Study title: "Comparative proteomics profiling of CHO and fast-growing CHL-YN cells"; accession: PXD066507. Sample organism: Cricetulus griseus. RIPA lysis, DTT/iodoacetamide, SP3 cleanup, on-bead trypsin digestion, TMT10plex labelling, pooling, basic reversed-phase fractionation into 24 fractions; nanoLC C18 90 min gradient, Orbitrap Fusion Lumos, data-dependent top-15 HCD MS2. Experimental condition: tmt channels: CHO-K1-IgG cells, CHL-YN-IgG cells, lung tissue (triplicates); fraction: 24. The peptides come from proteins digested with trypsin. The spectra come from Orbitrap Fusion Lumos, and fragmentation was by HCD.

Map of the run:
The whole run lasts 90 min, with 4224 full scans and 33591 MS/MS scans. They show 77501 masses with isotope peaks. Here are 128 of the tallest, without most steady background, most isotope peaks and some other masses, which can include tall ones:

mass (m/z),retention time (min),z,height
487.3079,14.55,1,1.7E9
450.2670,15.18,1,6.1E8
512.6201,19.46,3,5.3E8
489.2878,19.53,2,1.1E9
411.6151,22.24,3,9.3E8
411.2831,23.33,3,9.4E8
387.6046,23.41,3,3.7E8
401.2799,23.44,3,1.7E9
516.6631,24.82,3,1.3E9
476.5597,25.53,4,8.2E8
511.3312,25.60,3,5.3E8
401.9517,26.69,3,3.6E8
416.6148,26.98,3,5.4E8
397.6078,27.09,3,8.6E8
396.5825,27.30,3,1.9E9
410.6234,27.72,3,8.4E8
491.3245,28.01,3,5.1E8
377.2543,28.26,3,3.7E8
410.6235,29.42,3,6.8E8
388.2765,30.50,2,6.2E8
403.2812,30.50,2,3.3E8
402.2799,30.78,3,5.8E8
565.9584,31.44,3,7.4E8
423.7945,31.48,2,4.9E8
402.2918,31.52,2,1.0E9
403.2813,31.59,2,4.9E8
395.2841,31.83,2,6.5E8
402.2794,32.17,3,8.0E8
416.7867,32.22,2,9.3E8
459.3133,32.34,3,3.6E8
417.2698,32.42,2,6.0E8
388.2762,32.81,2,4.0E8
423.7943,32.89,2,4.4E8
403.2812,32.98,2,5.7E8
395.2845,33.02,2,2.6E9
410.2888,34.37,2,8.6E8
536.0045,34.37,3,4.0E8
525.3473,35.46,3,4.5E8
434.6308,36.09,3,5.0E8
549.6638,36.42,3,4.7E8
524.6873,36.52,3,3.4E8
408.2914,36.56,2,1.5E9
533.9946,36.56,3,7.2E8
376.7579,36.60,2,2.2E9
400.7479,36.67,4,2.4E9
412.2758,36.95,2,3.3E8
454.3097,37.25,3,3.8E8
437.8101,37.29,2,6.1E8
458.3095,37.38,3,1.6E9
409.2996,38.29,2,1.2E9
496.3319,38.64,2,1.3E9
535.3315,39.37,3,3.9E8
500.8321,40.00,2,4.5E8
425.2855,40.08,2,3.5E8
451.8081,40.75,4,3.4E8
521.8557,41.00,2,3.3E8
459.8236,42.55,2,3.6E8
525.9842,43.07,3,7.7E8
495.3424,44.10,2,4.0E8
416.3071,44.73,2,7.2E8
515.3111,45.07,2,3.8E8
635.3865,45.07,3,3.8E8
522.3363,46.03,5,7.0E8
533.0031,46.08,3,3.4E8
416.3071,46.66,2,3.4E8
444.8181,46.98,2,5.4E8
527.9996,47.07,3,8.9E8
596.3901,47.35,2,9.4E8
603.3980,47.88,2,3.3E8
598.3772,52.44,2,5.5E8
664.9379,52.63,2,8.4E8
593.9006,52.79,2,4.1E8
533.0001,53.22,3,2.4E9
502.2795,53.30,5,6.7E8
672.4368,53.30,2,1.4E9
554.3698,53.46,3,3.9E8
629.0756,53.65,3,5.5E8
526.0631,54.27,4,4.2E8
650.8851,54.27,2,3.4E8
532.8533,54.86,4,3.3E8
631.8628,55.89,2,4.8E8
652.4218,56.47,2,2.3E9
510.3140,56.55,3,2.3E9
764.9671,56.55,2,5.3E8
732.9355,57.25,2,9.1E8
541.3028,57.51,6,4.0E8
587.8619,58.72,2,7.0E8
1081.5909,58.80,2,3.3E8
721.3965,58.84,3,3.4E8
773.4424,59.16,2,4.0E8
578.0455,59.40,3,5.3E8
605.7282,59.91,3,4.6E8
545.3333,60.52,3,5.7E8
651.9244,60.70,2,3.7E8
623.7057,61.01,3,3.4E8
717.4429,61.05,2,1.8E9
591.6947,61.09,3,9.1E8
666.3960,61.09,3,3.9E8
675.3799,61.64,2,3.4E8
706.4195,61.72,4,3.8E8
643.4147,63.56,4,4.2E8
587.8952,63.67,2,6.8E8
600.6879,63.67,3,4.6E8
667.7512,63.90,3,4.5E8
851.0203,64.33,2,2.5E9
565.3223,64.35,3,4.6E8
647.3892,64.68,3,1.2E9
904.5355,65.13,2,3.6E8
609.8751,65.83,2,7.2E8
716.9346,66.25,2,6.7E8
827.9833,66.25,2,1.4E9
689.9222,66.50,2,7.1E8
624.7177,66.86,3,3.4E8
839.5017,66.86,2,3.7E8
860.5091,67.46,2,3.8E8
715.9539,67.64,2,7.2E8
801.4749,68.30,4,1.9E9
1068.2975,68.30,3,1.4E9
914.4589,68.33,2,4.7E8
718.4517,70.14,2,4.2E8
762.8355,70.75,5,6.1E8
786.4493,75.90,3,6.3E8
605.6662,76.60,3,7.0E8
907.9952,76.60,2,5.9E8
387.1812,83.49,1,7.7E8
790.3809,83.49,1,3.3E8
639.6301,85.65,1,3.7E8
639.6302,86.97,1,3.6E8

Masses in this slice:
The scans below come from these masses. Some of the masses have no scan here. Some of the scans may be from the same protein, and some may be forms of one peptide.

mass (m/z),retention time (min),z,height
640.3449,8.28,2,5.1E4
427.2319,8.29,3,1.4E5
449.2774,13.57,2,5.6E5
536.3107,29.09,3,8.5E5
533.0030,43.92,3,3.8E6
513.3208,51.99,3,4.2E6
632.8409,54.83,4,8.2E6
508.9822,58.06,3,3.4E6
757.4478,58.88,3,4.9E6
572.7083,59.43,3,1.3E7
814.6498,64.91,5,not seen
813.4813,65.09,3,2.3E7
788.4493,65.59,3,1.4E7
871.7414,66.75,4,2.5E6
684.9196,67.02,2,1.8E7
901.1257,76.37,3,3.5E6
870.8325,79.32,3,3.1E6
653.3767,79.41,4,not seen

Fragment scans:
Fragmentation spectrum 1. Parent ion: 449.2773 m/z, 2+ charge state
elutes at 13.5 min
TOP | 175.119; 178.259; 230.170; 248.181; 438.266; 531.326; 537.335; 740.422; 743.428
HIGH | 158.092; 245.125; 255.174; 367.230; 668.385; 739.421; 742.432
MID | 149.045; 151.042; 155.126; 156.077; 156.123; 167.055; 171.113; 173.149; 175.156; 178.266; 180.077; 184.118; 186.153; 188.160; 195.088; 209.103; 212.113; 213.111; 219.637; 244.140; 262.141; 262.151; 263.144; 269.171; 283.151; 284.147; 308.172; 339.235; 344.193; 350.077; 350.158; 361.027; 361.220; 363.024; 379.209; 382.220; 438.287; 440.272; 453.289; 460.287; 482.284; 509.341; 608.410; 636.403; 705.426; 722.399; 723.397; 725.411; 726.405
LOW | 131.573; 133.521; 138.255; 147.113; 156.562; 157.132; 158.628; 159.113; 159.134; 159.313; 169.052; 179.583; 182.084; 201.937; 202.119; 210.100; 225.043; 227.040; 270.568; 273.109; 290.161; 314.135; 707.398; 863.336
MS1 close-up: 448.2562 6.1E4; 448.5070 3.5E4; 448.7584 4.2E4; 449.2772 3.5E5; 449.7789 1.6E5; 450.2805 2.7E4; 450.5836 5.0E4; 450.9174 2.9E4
Top hit: no peptide assigned

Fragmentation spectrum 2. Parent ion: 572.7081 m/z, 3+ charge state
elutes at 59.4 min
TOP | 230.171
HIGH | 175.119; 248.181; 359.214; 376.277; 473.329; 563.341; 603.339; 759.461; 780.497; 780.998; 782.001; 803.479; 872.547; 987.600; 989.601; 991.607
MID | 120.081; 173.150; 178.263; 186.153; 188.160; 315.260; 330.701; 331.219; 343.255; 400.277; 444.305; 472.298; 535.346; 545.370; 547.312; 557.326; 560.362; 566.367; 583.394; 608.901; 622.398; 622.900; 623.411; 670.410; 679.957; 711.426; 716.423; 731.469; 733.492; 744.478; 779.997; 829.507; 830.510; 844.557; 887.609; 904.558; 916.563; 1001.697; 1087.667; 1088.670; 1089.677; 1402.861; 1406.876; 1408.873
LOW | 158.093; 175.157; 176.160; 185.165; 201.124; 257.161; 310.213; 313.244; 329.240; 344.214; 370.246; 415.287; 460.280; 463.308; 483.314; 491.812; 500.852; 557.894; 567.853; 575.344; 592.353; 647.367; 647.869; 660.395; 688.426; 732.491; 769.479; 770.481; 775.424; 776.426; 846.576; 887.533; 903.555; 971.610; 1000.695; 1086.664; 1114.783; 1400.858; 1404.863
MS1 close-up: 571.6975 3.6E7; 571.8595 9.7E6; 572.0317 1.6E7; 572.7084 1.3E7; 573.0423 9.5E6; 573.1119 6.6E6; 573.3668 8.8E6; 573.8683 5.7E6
Top hit: (tmt)-ELMLLGK(tmt)PK(tmt) - 99%
From: Transcription factor A, mitochondrial (Tfam, A0A8C2MNZ5)
Annotated peaks: 230.17 is intact tag | 473.33 is y2 | 359.21 is b1 | 376.28 is y1 | 603.34 is b3 | 472.30 is b2 | 716.42 is b4 | 331.22 is a1 | 444.31 is y4++ | 829.51 is b5 | 887.61 is y4 | 622.40 is b7++ | 500.85 is y5++ | 1000.70 is y5 | 575.34 is a3 | 688.43 is a4

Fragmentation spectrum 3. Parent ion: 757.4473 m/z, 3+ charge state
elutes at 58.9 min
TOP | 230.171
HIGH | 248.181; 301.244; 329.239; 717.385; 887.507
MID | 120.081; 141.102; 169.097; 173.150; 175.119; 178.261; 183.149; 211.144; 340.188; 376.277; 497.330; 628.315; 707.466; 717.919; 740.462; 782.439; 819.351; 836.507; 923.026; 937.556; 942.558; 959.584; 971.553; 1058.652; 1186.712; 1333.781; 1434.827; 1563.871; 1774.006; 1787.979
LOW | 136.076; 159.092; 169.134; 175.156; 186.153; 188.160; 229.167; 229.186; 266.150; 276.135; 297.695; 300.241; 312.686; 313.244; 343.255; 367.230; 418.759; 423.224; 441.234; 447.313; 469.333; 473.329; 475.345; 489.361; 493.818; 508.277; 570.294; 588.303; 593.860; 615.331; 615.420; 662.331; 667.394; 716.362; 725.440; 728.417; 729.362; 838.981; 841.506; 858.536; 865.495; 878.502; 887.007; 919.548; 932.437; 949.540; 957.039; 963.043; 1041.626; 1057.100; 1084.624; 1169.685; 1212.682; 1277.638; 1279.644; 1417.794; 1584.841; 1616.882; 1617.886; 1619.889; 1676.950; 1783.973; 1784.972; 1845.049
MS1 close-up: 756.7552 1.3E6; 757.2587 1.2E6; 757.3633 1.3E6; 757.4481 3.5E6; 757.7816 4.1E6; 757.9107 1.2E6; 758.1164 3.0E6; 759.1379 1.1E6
Top hit: (tmt)-VPAPLETFQVTTPQRK(tmt) - 99%
From: Delta(14)-sterol reductase LBR (Lbr, G3GRA0)
Annotated peaks: 230.17 is intact tag | 301.24 is a1 | 329.24 is b1 | 887.51 is y13++ | 971.55 is y15++ | 376.28 is y1 | 959.58 is y6 | 497.33 is b3 | 740.46 is y4-NH3 | 1434.83 is y10 | 1058.65 is y7 | 1186.71 is y8 | 340.19 is int PLE | 1333.78 is y9 | 183.15 is int PL-CO | 923.03 is y14++ | 1563.87 is y11 | 169.10 is int PA | 120.08 is imm F | 782.44 is y11++ | 717.92 is y10++ | 1774.01 is y13 | 211.14 is int PL | 942.56 is y6-NH3 | 836.51 is b6 | 937.56 is b7 | 707.47 is b5 | 141.10 is int PA-CO | 858.54 is y5 | 838.98 is y12++ | 841.51 is y5-NH3 | 1169.69 is y8-NH3 | 667.39 is y9++ | 441.23 is int PLET | 878.50 is y13-H2O++ | 266.15 is int PAP | 1676.95 is y12 | 716.36 is int PLETFQ | 1041.63 is y7-NH3 | 508.28 is int PAPLE | 919.55 is b7-H2O | 469.33 is a3 | 1417.79 is y10-NH3 | 588.30 is int PLETF | 1845.05 is y14 | 1212.68 is b9 | 593.86 is y8++ | 1084.62 is b8 | 276.14 is int FQ | 963.04 is y15-NH3++

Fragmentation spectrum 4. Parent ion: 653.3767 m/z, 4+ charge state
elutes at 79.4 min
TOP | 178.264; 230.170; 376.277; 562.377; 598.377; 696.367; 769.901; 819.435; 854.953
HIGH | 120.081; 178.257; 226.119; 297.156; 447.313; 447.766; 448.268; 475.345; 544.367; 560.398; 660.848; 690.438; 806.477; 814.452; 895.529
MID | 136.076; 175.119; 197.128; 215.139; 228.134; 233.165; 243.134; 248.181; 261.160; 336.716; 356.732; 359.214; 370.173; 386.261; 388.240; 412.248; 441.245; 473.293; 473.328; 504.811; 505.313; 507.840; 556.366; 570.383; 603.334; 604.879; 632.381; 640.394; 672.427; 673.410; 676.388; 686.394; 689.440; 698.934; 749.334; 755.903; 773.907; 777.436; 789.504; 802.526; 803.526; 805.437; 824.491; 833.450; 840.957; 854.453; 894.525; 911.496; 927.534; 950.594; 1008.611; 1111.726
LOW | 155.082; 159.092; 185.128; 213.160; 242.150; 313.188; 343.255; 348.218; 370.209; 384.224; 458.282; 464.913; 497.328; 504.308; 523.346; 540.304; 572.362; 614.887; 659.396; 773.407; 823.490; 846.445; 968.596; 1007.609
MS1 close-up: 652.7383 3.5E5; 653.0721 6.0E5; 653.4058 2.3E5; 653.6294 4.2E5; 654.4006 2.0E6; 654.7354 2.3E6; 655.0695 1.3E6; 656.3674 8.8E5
Top hit: (tmt)-EMSGDVK(tmt)DAFVAIVQSVK(tmt) - 99%
From: Annexin (Anxa6, A0A8C2LS71)
Annotated peaks: 376.28 is y1 | 769.90 is b10++ | 854.95 is b12++ | 819.44 is b11++ | 230.17 is intact tag | 696.37 is b9++ | 562.38 is y3 | 660.85 is b8++ | 690.44 is y4 | 544.37 is y3-H2O | 120.08 is imm F | 475.35 is y2 | 673.41 is y4-NH3 | 749.33 is b5 | 911.50 is b13++ | 789.50 is y5 | 473.29 is int K(tmt)D | 336.72 is y4-H2O++ | 672.43 is y4-H2O | 603.33 is b7++ | 228.13 is int VQ | 359.21 is b1 | 846.45 is b12-NH3++ | 572.36 is int DVK(tmt) | 185.13 is int AI | 213.16 is int IV

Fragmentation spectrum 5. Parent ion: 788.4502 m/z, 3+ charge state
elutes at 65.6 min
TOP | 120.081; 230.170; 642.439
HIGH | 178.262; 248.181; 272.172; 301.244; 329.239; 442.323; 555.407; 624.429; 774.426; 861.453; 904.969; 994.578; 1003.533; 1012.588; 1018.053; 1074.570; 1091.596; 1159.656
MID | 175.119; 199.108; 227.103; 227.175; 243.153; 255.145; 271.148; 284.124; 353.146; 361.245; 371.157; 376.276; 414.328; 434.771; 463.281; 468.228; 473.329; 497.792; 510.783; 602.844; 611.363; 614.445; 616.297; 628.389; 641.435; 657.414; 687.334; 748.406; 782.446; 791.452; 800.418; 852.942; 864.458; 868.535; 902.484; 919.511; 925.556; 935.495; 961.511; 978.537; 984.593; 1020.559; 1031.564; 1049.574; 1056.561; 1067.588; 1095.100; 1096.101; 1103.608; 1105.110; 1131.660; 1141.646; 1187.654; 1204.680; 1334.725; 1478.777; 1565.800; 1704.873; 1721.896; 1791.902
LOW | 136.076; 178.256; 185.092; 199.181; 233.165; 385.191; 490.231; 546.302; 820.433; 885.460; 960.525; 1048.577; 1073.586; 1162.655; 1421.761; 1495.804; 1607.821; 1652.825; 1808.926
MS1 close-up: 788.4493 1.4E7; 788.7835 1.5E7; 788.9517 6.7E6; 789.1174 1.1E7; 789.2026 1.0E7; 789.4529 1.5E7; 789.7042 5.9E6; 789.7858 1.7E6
Top hit: (tmt)-VILSPEGSFIATQYSLRPR - 99%
From: Delta(14)-sterol reductase LBR (Lbr, G3GRA0)
Annotated peaks: 642.44 is b4 | 230.17 is intact tag | 120.08 is imm F | 555.41 is b3 | 329.24 is b1 | 1074.57 is y9-NH3 | 442.32 is b2 | 1012.59 is b8 | 994.58 is b8-H2O | 1091.60 is y9 | 301.24 is a1 | 861.45 is y15++ | 1159.66 is b9 | 1003.53 is y8-NH3 | 904.97 is y16++ | 624.43 is b4-H2O | 1018.05 is y18++ | 272.17 is y2 | 774.43 is y6-NH3 | 868.54 is b6 | 748.41 is y13++ | 961.51 is y17++ | 284.12 is int PEG | 1020.56 is y8 | 227.10 is int PE | 175.12 is y1 | 1187.65 is y10-NH3 | 925.56 is b7 | 902.48 is y7-NH3 | 791.45 is y6 | 611.36 is y5-NH3 | 1704.87 is y15-NH3 | 1141.65 is b9-H2O | 1721.90 is y15 | 1204.68 is y10 | 1131.66 is a9 | 919.51 is y7 | 628.39 is y5 | 1478.78 is y13-NH3 | 984.59 is a8 | 602.84 is y10++ | 371.16 is int SPEG | 782.45 is prec-H2O+++ | 1334.73 is y11-NH3 | 510.78 is y8++ | 255.15 is y2-NH3 | 199.11 is int PE-CO | 414.33 is a2 | 1791.90 is y16-NH3 | 852.94 is y15-NH3++ | 614.45 is a4 | 227.18 is int IL | 1073.59 is y9-H2O | 136.08 is imm Y | 1808.93 is y16 | 185.09 is int SP | 546.30 is y9++ | 199.18 is int IL-CO | 1607.82 is y14-NH3 | 1495.80 is y13 | 1421.76 is y12-NH3

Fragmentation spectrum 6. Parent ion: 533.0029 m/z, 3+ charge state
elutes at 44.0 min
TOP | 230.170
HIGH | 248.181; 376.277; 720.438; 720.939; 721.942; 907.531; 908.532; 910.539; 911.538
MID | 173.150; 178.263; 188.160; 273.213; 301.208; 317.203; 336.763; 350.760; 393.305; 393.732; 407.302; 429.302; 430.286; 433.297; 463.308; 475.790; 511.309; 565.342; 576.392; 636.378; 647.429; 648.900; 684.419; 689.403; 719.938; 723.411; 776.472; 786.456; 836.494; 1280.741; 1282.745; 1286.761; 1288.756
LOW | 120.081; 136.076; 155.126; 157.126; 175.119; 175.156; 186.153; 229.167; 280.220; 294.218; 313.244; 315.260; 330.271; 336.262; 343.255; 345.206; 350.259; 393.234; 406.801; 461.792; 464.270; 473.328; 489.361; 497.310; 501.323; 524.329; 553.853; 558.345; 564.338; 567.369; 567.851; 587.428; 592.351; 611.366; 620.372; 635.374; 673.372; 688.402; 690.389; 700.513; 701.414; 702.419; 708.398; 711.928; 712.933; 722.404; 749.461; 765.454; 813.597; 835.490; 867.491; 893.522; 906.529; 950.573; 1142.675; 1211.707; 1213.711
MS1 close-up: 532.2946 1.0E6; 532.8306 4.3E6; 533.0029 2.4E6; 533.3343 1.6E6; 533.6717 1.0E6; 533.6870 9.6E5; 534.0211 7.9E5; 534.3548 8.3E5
Top hit: (tmt)-AYK(tmt)EALSK(tmt) - 90%
From: Transcription factor A, mitochondrial (Tfam, A0A8C2MNZ5)
Annotated peaks: 230.17 is intact tag | 376.28 is y1 | 463.31 is y2 | 301.21 is b1 | 475.79 is b4++ | 647.43 is y4 | 648.90 is y7++ | 776.47 is y5 | 511.31 is b5++ | 576.39 is y3 | 273.21 is a1 | 136.08 is imm Y | 567.37 is y6++ | 464.27 is b2 | 611.37 is b7++ | 567.85 is b6++ | 950.57 is b4
Another precursor seems to contribute: (tmt)-K(tmt)LLPPSEK(tmt), 3+, precursor 533.69. Ions: 592.35 is y3 | 689.40 is y4 | 700.51 is b2 | 786.46 is y5 | 813.60 is b3

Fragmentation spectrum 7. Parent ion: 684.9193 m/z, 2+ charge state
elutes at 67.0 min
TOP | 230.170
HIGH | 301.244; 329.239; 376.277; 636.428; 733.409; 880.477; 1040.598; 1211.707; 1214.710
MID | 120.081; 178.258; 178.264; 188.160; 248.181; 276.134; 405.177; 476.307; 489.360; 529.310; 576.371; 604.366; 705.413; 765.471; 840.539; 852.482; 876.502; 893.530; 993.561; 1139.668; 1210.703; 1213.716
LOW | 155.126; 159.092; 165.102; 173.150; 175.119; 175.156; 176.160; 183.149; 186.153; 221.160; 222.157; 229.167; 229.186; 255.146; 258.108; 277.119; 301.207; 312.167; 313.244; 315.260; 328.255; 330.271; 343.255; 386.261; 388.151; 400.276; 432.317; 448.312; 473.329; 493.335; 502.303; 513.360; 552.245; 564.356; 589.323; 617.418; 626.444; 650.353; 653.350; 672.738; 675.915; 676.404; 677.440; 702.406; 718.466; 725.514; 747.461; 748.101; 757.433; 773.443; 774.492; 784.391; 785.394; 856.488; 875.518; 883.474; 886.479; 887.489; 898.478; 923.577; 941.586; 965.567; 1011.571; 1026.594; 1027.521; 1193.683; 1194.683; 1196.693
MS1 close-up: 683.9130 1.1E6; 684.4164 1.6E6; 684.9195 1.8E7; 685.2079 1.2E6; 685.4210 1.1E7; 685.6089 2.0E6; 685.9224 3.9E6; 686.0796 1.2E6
Top hit: (tmt)-VFQEFIK(tmt) - 99%
From: Annexin (Anxa6, A0A8C2LS71)
Annotated peaks: 230.17 is intact tag | 376.28 is y1 | 329.24 is b1 | 733.41 is b4 | 301.24 is a1 | 1040.60 is y6 | 880.48 is b5 | 636.43 is y3 | 476.31 is b2 | 604.37 is b3 | 489.36 is y2 | 765.47 is y4 | 993.56 is b6 | 852.48 is a5 | 705.41 is a4 | 893.53 is y5 | 276.13 is int FQ | 576.37 is a3 | 120.08 is imm F | 876.50 is y5-NH3 | 405.18 is int FQE | 448.31 is a2 | 965.57 is a6 | 747.46 is y4-H2O | 675.92 is prec-H2O++ | 552.25 is int FQEF | 676.40 is prec-NH3++ | 875.52 is y5-H2O | 277.12 is int EF | 258.11 is int QE

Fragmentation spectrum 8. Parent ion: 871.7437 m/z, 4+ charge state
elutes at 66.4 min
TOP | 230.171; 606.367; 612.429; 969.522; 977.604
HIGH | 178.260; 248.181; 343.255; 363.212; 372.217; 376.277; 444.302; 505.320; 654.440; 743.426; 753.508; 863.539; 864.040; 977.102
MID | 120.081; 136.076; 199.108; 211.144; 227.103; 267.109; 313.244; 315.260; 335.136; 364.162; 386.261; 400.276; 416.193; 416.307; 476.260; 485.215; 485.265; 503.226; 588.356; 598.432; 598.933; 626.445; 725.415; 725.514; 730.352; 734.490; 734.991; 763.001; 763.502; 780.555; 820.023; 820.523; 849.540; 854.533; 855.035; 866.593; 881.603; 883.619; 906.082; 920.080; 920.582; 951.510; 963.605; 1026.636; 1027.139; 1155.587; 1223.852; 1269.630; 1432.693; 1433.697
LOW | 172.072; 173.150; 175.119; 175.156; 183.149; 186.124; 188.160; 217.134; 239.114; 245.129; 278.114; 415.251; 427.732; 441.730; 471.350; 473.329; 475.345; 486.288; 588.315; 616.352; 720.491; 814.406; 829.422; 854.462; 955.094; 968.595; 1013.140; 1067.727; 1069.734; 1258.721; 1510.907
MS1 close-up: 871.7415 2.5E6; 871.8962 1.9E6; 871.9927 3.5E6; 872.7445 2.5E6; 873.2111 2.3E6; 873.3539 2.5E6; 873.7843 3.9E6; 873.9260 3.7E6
Top hit: (tmt)-LTPLVLK(tmt)PFGNSINVYNGEPEHTEK(tmt) - 99%
From: Delta(14)-sterol reductase LBR (Lbr, G3GRA0)
Annotated peaks: 230.17 is intact tag | 612.43 is b7++ | 606.37 is y3 | 977.60 is b14++ isotope | 969.52 is y6 | 376.28 is y1 | 343.26 is b1 | 444.30 is b2 | 977.10 is b14++ | 505.32 is y2 | 864.04 is b12++ isotope | 743.43 is y4 | 753.51 is b5 | 363.21 is y4-H2O++ | 654.44 is b4 | 863.54 is b12++ | 372.22 is y4++ | 315.26 is a1 | 485.27 is y6++ | 136.08 is imm Y | 920.58 is b13++ isotope | 780.56 is int PLVLK(tmt) | 820.52 is b11++ isotope | 866.59 is b6 | 855.04 is b12-H2O++ isotope | 820.02 is b11++ | 1155.59 is y8 | 1223.85 is b7 | 920.08 is b13++ | 854.53 is b12-H2O++ | 1433.70 is y10 isotope | 476.26 is y6-H2O++ | 951.51 is y6-H2O | 120.08 is imm F | 416.31 is a2 | 199.11 is int TP | 734.99 is b9++ isotope | 1269.63 is y9 | 734.49 is b9++ | 364.16 is int PEH | 725.42 is y4-H2O | 763.50 is b10++ isotope | 1432.69 is y10 | 416.19 is int PFGN | 725.51 is a5 | 227.10 is int EP | 211.14 is int PL | 335.14 is int YNG | 1026.64 is b15++ | 267.11 is int EH | 503.23 is int PFGNS | 763.00 is b10++ | 626.45 is a4 | 588.36 is y3-H2O | 471.35 is int LK(tmt) | 172.07 is int GN | 239.11 is int HT | 814.41 is y12-H2O++ | 427.73 is y5-H2O++ | 278.11 is int YN | 968.60 is b14-NH3++ | 183.15 is int PL-CO | 854.46 is y5-H2O | 217.13 is int PF-CO | 245.13 is int PF

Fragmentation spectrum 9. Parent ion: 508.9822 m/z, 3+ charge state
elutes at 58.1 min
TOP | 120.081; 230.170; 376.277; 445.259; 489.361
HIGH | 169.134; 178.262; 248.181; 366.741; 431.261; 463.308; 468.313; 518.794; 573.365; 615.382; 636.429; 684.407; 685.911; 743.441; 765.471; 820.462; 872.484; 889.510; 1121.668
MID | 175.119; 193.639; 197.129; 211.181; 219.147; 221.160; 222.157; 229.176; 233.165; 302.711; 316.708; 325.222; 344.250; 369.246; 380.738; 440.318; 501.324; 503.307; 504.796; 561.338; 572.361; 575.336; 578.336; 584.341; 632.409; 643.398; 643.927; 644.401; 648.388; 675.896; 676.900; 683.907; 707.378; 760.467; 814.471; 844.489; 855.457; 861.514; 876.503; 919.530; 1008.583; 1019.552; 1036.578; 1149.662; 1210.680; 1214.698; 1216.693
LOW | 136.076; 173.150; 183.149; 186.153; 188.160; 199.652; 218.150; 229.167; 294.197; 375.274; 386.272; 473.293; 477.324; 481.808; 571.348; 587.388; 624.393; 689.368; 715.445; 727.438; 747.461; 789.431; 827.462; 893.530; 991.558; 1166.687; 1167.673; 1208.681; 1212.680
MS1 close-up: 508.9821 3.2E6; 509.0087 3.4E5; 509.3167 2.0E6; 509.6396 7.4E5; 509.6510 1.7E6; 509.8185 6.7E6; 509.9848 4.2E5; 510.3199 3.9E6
Against scan 7, the neutral mass is about 156.10 Da heavier. Shared peaks include scan 7's y1, y2, y3, y4 and y5. Shifted by that mass: scan 7's b2 to 632.41 (b3 here), b3 to 760.47 (b4 here), b4 to 889.51 (b5 here), b5 to 1036.58 (b6 here), b6 to 1149.66 (b7 here).
Top hit: (tmt)-RVFQEFIK(tmt) - 99%
From: Annexin (Anxa6, A0A8C2LS71)
Annotated peaks: 376.28 is y1 | 230.17 is intact tag | 120.08 is imm F | 489.36 is y2 | 445.26 is b5++ | 468.31 is b2-NH3 | 636.43 is y3 | 615.38 is b3-NH3 | 518.79 is b6++ | 889.51 is b5 | 872.48 is b5-NH3 | 743.44 is b4-NH3 | 1121.67 is a7 | 765.47 is y4 | 1036.58 is b6 | 1008.58 is a6 | 861.51 is a5 | 632.41 is b3 | 193.64 is b1++ | 380.74 is b4++ | 1019.55 is b6-NH3 | 1149.66 is b7 | 316.71 is b3++ | 760.47 is b4 | 575.34 is b7++ | 876.50 is y5-NH3 | 503.31 is prec-NH3+++ | 561.34 is y7-H2O++ | 747.46 is y4-H2O | 386.27 is b1 | 893.53 is y5

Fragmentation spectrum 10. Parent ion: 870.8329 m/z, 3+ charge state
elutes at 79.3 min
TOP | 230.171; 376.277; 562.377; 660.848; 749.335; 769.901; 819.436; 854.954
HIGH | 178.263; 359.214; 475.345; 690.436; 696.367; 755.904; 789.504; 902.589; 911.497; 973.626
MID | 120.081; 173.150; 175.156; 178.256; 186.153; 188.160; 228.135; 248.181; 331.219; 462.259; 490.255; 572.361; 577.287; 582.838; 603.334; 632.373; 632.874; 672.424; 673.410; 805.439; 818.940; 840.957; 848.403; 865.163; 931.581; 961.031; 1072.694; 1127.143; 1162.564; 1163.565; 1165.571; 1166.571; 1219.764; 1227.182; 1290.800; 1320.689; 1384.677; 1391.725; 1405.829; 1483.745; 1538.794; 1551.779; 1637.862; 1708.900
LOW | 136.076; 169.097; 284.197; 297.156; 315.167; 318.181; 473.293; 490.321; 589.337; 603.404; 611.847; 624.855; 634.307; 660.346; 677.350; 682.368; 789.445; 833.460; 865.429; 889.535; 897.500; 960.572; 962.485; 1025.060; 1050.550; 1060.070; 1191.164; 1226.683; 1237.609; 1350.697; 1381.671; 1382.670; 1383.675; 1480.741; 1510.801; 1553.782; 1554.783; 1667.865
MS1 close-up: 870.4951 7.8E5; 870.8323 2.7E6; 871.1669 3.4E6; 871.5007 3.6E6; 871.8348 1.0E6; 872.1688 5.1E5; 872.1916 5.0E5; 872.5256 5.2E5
The same neutral mass as scan 4, in a different charge state and at about the same time. Shared peaks include scan 4's b11++, b12++, b13++, y1, y2, y3, y4 and y5.
Top hit: (tmt)-EMSGDVK(tmt)DAFVAIVQSVK(tmt) - 99%
From: Annexin (Anxa6, A0A8C2LS71)
Annotated peaks: 660.85 is b8++ | 230.17 is intact tag | 854.95 is b12++ | 769.90 is b10++ | 376.28 is y1 | 819.44 is b11++ | 749.34 is b5 | 562.38 is y3 | 696.37 is b9++ | 789.50 is y5 | 690.44 is y4 | 973.63 is y7 | 911.50 is b13++ | 359.21 is b1 | 475.35 is y2 | 902.59 is y6 | 490.26 is b2 | 331.22 is a1 | 673.41 is y4-NH3 | 1072.69 is y8 | 961.03 is b14++ | 1290.80 is y10 | 848.40 is b6 | 1320.69 is b8 | 931.58 is y13++ | 603.33 is b7++ | 120.08 is imm F | 1708.90 is b12 | 1219.76 is y9 | 577.29 is b3 | 572.36 is int DVK(tmt) | 1637.86 is b11 | 865.16 is prec-NH3+++ | 1538.79 is b10 | 672.42 is y4-H2O | 462.26 is a2 | 228.14 is int VQ | 1405.83 is y11 | 1391.73 is b9 | 1025.06 is b15++ | 1060.07 is b16-NH3++ | 315.17 is int VQS | 297.16 is int VQS-H2O | 284.20 is int VAI | 473.29 is int K(tmt)D | 634.31 is b4 | 1510.80 is a10 | 318.18 is int AFV

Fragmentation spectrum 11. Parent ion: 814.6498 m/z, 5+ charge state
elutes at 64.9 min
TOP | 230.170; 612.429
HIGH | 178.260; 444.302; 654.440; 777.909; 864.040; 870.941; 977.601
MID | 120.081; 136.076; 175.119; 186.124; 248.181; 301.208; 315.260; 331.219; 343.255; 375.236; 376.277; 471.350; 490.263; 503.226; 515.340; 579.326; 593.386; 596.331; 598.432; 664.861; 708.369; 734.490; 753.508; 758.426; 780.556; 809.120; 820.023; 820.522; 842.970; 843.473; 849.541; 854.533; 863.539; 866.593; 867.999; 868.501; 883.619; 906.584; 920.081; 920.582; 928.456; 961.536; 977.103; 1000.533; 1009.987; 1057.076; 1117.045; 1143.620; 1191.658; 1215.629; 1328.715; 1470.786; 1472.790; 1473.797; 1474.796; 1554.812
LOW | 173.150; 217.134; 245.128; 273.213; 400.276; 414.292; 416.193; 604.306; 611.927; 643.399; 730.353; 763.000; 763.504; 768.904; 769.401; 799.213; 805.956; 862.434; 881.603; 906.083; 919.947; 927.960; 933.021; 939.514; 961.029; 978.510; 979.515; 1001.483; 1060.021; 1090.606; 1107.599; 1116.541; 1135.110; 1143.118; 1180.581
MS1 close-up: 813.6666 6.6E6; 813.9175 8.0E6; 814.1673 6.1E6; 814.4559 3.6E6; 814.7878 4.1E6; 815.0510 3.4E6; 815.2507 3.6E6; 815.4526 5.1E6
Against scan 8, the neutral mass is about 585.27 Da heavier. Recurring here: scan 8's b6, b7++, b9++, b10++, b11++, b12++, b13++ and b14++. Moved by the same mass, divided by the ion's charge: that scan's y2 to 1090.61 (y7 here), y3 to 1191.66 (y8 here), y4 to 1328.72 (y9 here), y4++ to 664.86 (y9++ here), y6 to 1554.81 (y11 here).
Top hit: (tmt)-LTPLVLK(tmt)PFGNSINVYNGEPEHTEK(tmt)NDISR - 99%
From: Delta(14)-sterol reductase LBR (Lbr, G3GRA0)
Annotated peaks: 612.43 is b7++ | 230.17 is intact tag | 777.91 is y11++ | 444.30 is b2 | 864.04 is b12++ isotope | 977.60 is b14++ isotope | 870.94 is y13++ | 654.44 is b4 | 375.24 is y3 | 863.54 is b12++ | 343.26 is b1 | 136.08 is imm Y | 175.12 is y1 | 753.51 is b5 | 977.10 is b14++ | 664.86 is y9++ | 820.52 is b11++ isotope | 820.02 is b11++ | 854.53 is b12-H2O++ | 780.56 is int PLVLK(tmt) | 1328.72 is y9 | 120.08 is imm F | 920.58 is b13++ isotope | 866.59 is b6 | 734.49 is b9++ | 471.35 is int LK(tmt) | 596.33 is y8++ | 1191.66 is y8 | 315.26 is a1 | 920.08 is b13++ | 1554.81 is y11 | 490.26 is y4 | 503.23 is int PFGNS | 763.50 is b10++ isotope | 769.40 is y11-NH3++ | 763.00 is b10++ | 862.43 is y13-NH3++ | 1090.61 is y7 | 768.90 is y11-H2O++ | 245.13 is y2-NH3 | 416.19 is int PFGN | 604.31 is y5 | 927.96 is y14++

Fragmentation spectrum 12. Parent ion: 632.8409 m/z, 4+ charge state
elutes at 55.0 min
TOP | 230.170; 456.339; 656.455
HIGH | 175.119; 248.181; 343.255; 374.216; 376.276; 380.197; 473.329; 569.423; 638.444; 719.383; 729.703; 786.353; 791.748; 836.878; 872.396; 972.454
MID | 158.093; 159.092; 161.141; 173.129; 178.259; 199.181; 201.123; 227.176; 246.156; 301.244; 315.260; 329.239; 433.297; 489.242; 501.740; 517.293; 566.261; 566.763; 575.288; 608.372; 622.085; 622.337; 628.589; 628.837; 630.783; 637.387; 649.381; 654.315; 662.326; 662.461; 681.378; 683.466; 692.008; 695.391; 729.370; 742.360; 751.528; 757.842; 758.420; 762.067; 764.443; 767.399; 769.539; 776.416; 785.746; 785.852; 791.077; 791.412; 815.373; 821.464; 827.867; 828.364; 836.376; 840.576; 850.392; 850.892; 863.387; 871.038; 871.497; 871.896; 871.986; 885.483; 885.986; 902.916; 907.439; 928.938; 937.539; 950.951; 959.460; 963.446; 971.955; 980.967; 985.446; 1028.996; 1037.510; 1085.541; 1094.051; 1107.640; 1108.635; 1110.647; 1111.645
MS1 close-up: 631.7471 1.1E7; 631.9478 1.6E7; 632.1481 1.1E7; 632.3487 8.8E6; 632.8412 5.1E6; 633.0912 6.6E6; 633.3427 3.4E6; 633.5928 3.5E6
Top hit: (tmt)-ILISLATGNREEGGENRDQAR - 99%
From: Annexin (Anxa6, A0A8C2LS71)
Annotated peaks: 230.17 is intact tag | 656.46 is b4 | 456.34 is b2 | 380.20 is y6++ | 374.22 is y3 | 343.26 is b1 | 569.42 is b3 | 972.45 is y18-NH3++ isotope | 175.12 is y1 | 836.88 is y15-NH3++ isotope | 638.44 is b4-H2O | 786.35 is y14-NH3++ isotope | 501.74 is y9++ | 315.26 is a1 | 885.99 is b15++ isotope | 628.84 is prec-NH3++++ isotope | 628.59 is prec-NH3++++ | 836.38 is y15-NH3++ | 971.96 is y18-NH3++ | 769.54 is b5 | 785.85 is y14-NH3++ | 871.90 is y16-NH3++ | 489.24 is y4 | 840.58 is b6 | 885.48 is b15++ | 566.76 is y10++ isotope | 566.26 is y10++ | 751.53 is b5-H2O | 158.09 is y1-NH3 | 630.78 is y11++ | 246.16 is y2 | 742.36 is y6-NH3 | 985.45 is y9-NH3 | 729.37 is y20+++

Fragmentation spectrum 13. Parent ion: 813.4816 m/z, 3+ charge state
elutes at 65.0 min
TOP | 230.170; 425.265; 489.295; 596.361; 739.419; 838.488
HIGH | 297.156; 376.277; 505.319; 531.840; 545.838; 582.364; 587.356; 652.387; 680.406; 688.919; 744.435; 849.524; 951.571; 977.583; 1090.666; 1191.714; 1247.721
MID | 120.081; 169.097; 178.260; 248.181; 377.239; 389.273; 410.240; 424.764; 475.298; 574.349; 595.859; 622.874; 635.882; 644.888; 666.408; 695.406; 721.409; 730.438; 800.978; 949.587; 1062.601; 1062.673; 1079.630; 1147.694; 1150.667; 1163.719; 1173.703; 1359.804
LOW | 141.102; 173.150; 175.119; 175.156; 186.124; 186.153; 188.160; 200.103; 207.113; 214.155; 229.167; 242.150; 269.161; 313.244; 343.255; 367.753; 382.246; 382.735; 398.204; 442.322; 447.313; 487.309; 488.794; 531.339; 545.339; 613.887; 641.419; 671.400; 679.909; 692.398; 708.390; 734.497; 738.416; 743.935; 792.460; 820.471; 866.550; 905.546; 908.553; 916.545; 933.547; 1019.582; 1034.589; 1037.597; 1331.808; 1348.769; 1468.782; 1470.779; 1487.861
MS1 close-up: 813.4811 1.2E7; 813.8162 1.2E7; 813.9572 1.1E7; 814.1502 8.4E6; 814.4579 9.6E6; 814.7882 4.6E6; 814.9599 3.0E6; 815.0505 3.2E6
Top hit: (tmt)-FK(tmt)DQLTPAQLVSFEK(tmt) - 99%
From: Transcription factor A, mitochondrial (Tfam, A0A8C2MNZ5)
Annotated peaks: 739.42 is y4 | 425.27 is b3++ | 230.17 is intact tag | 596.36 is b6++ | 838.49 is y5 | 489.30 is b4++ | 376.28 is y1 | 545.84 is b5++ | 744.44 is b9++ | 587.36 is b6-H2O++ | 297.16 is int PAQ | 652.39 is y3 | 505.32 is y2 | 680.41 is b8++ | 849.52 is b3 | 1191.71 is b6 | 951.57 is y6 | 977.58 is b4 | 1090.67 is b5 | 1247.72 is y9 | 1173.70 is b6-H2O | 1062.67 is a5 | 1163.72 is a6 | 410.24 is int PAQL | 1079.63 is y7 | 1062.60 is y7-NH3 | 120.08 is imm F | 949.59 is a4 | 1359.80 is b8 | 169.10 is int PA | 1150.67 is y8 | 800.98 is b10++ | 635.88 is b7-H2O++ | 644.89 is b7++ | 377.24 is b1 | 721.41 is y4-H2O | 1487.86 is b9 | 734.50 is b2 | 214.16 is int QL-CO | 141.10 is int PA-CO | 242.15 is int QL | 792.46 is b10-NH3++ | 1331.81 is a8 | 487.31 is y2-H2O | 820.47 is y5-H2O | 398.20 is int TPAQ | 1348.77 is y10 | 671.40 is b8-H2O++ | 200.10 is int AQ | 367.75 is b2++

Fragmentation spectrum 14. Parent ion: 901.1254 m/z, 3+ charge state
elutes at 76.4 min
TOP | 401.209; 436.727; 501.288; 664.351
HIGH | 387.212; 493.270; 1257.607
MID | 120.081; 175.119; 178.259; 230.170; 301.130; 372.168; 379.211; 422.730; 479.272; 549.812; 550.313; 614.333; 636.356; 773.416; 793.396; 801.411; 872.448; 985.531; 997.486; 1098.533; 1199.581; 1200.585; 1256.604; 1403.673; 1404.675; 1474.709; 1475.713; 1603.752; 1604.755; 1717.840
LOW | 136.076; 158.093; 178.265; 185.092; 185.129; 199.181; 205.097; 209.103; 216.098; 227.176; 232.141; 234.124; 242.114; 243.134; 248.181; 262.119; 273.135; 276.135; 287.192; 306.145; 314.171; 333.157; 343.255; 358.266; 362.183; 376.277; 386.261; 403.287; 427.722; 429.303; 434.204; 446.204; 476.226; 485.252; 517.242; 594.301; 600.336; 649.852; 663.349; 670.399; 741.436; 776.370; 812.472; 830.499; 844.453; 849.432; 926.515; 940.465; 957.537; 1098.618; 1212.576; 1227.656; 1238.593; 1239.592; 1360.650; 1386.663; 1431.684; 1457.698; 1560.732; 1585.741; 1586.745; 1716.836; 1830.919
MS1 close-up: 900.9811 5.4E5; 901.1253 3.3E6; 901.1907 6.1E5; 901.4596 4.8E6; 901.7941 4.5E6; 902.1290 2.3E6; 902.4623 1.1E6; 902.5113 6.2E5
Top hit: (tmt)-GVDYHALLEAFGTTGFQATNFGR - 99%
From: Deoxyhypusine synthase (Dhps, G3HCV7)
Annotated peaks: 401.21 is b5++ | 664.35 is b4 | 436.73 is b6++ | 501.29 is b3 | 493.27 is b7++ | 1257.61 is y12 isotope | 1256.60 is y12 | 1404.68 is y13 isotope | 801.41 is b5 | 230.17 is intact tag | 872.45 is b6 | 997.49 is y9 | 1475.71 is y14 isotope | 1403.67 is y13 | 1604.76 is y15 isotope | 614.33 is b9++ | 1098.53 is y10 | 120.08 is imm F | 1474.71 is y14 | 773.42 is a5 | 372.17 is int YHA | 175.12 is y1 | 985.53 is b7 | 550.31 is b8++ isotope | 1200.59 is y11 isotope | 793.40 is y7 | 636.36 is a4 | 549.81 is b8++ | 1603.75 is y15 | 1199.58 is y11 | 301.13 is int YH | 379.21 is y3 | 594.30 is y5 | 649.85 is b10++ | 940.47 is y8 | 232.14 is y2 | 386.26 is b2 | 476.23 is y4-NH3 | 136.08 is imm Y | 243.13 is int LE | 776.37 is y7-NH3 | 276.14 is int FQ | 1716.84 is y16 | 158.09 is y1-NH3 | 209.10 is int HA | 227.18 is int LL | 314.17 is int LEA | 287.19 is b1 | 199.18 is int LL-CO | 185.13 is int AL | 216.10 is int TN | 844.45 is a6 | 362.18 is y3-NH3 | 1238.59 is y12-H2O | 485.25 is int YHAL | 434.20 is int TGFQ | 1098.62 is b8 | 273.14 is int YH-CO | 1227.66 is b9 | 358.27 is a2 | 205.10 is int FG | 333.16 is int GFQ | 427.72 is b6-H2O++ | 1585.74 is y15-H2O | 957.54 is a7 | 262.12 is int NF | 306.15 is int FGT | 234.12 is int NF-CO

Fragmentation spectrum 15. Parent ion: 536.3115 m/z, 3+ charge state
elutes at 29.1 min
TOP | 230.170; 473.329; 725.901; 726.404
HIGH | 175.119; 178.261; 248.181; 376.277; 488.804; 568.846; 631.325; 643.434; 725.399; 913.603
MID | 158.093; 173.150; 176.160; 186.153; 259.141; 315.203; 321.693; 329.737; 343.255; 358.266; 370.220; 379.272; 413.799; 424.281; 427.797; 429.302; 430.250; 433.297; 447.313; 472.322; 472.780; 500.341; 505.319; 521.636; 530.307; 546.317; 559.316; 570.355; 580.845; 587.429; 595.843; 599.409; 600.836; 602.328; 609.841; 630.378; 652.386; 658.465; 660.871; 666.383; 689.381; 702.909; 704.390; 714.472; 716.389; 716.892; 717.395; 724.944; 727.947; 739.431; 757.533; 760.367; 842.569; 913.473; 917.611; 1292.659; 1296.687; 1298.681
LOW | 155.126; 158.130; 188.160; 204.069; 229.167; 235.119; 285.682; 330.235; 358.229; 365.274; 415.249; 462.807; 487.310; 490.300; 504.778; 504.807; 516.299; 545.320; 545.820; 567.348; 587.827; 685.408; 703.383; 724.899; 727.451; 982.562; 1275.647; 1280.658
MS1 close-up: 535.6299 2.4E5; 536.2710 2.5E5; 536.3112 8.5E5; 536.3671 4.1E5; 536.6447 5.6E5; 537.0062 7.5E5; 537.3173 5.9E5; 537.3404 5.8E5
Top hit: (tmt)-GAGTDEK(tmt)TLTR - 99%
From: Annexin (Anxa6, A0A8C2LS71)
Annotated peaks: 230.17 is intact tag | 175.12 is y1 | 631.33 is b5 | 488.80 is y6++ | 559.32 is b7++ | 609.84 is b8++ | 424.28 is y5++ | 158.09 is y1-NH3 | 530.31 is prec-H2O+++ | 600.84 is b8-H2O++ | 259.14 is y2-NH3 | 760.37 is b6 | 666.38 is b9++ | 546.32 is y7++ | 660.87 is y10++ | 516.30 is b4 | 415.25 is b3 | 358.23 is b2 | 330.24 is a2 | 490.30 is y4

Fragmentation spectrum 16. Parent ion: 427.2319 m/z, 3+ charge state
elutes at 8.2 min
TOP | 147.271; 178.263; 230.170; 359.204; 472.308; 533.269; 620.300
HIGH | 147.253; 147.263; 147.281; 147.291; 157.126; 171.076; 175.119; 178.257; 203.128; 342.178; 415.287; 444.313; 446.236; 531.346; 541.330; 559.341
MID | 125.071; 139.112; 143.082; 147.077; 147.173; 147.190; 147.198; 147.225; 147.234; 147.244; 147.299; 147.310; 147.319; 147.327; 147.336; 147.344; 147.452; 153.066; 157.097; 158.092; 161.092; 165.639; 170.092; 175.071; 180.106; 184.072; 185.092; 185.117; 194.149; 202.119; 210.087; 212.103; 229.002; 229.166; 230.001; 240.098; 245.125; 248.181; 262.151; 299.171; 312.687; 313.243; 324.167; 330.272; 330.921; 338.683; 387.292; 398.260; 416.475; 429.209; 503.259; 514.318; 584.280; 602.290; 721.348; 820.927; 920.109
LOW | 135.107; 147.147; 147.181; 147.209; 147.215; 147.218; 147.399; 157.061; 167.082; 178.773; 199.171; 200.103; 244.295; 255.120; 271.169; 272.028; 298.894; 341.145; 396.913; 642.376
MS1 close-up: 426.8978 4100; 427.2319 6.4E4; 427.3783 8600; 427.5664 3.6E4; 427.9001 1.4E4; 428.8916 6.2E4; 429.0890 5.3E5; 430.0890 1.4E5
Top hit: K(tmt)GGSTSSSPSR - 98%
From: Delta(14)-sterol reductase LBR (Lbr, G3GRA0)
Annotated peaks: 230.17 is intact tag | 533.27 is y5 | 620.30 is y6 | 472.31 is b3 | 359.20 is y3 | 446.24 is y4 | 531.35 is a4 | 342.18 is y3-NH3 | 175.12 is y1 | 415.29 is b2 | 541.33 is b4-H2O | 559.34 is b4 | 444.31 is a3 | 245.13 is y2-NH3 | 429.21 is y4-NH3 | 180.11 is y3++ | 158.09 is y1-NH3 | 602.29 is y6-H2O | 262.15 is y2 | 330.27 is a1 | 721.35 is y7 | 387.29 is a2 | 398.26 is b2-NH3 | 642.38 is b5-H2O | 271.17 is b4-H2O++

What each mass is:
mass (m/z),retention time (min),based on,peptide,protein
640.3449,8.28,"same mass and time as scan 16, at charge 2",K(tmt)GGSTSSSPSR,Lbr
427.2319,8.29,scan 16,K(tmt)GGSTSSSPSR,Lbr
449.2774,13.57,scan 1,not assigned,-
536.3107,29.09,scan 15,(tmt)-GAGTDEK(tmt)TLTR,Anxa6
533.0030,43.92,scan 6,(tmt)-AYK(tmt)EALSK(tmt),Tfam
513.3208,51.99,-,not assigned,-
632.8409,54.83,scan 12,(tmt)-ILISLATGNREEGGENRDQAR,Anxa6
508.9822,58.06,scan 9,(tmt)-RVFQEFIK(tmt),Anxa6
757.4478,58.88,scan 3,(tmt)-VPAPLETFQVTTPQRK(tmt),Lbr
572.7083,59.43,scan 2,(tmt)-ELMLLGK(tmt)PK(tmt),Tfam
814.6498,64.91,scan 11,(tmt)-LTPLVLK(tmt)PFGNSINVYNGEPEHTEK(tmt)NDISR,Lbr
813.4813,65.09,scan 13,(tmt)-FK(tmt)DQLTPAQLVSFEK(tmt),Tfam
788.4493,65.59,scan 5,(tmt)-VILSPEGSFIATQYSLRPR,Lbr
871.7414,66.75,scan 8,(tmt)-LTPLVLK(tmt)PFGNSINVYNGEPEHTEK(tmt),Lbr
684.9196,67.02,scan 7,(tmt)-VFQEFIK(tmt),Anxa6
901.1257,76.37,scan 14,(tmt)-GVDYHALLEAFGTTGFQATNFGR,Dhps
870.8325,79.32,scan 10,(tmt)-EMSGDVK(tmt)DAFVAIVQSVK(tmt),Anxa6
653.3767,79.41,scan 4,(tmt)-EMSGDVK(tmt)DAFVAIVQSVK(tmt),Anxa6

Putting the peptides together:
- Scans 2, 6 and 13: 3 peptides of Transcription factor A, mitochondrial (Tfam, A0A8C2MNZ5). These scans cover residues 109-131 and 148-156 of its 243 residues.
- Scans 3, 5, 8, 11 and 16: 5 peptides of Delta(14)-sterol reductase LBR (Lbr, G3GRA0). These scans cover residues 64-74, 120-149, 156-174 and 194-209 of its 619 residues.
- Scans 4, 7, 9, 10, 12 and 15: 5 peptides of Annexin (Anxa6, A0A8C2LS71). These scans cover residues 500-520, 561-568, 581-598 and 614-624 of its 673 residues.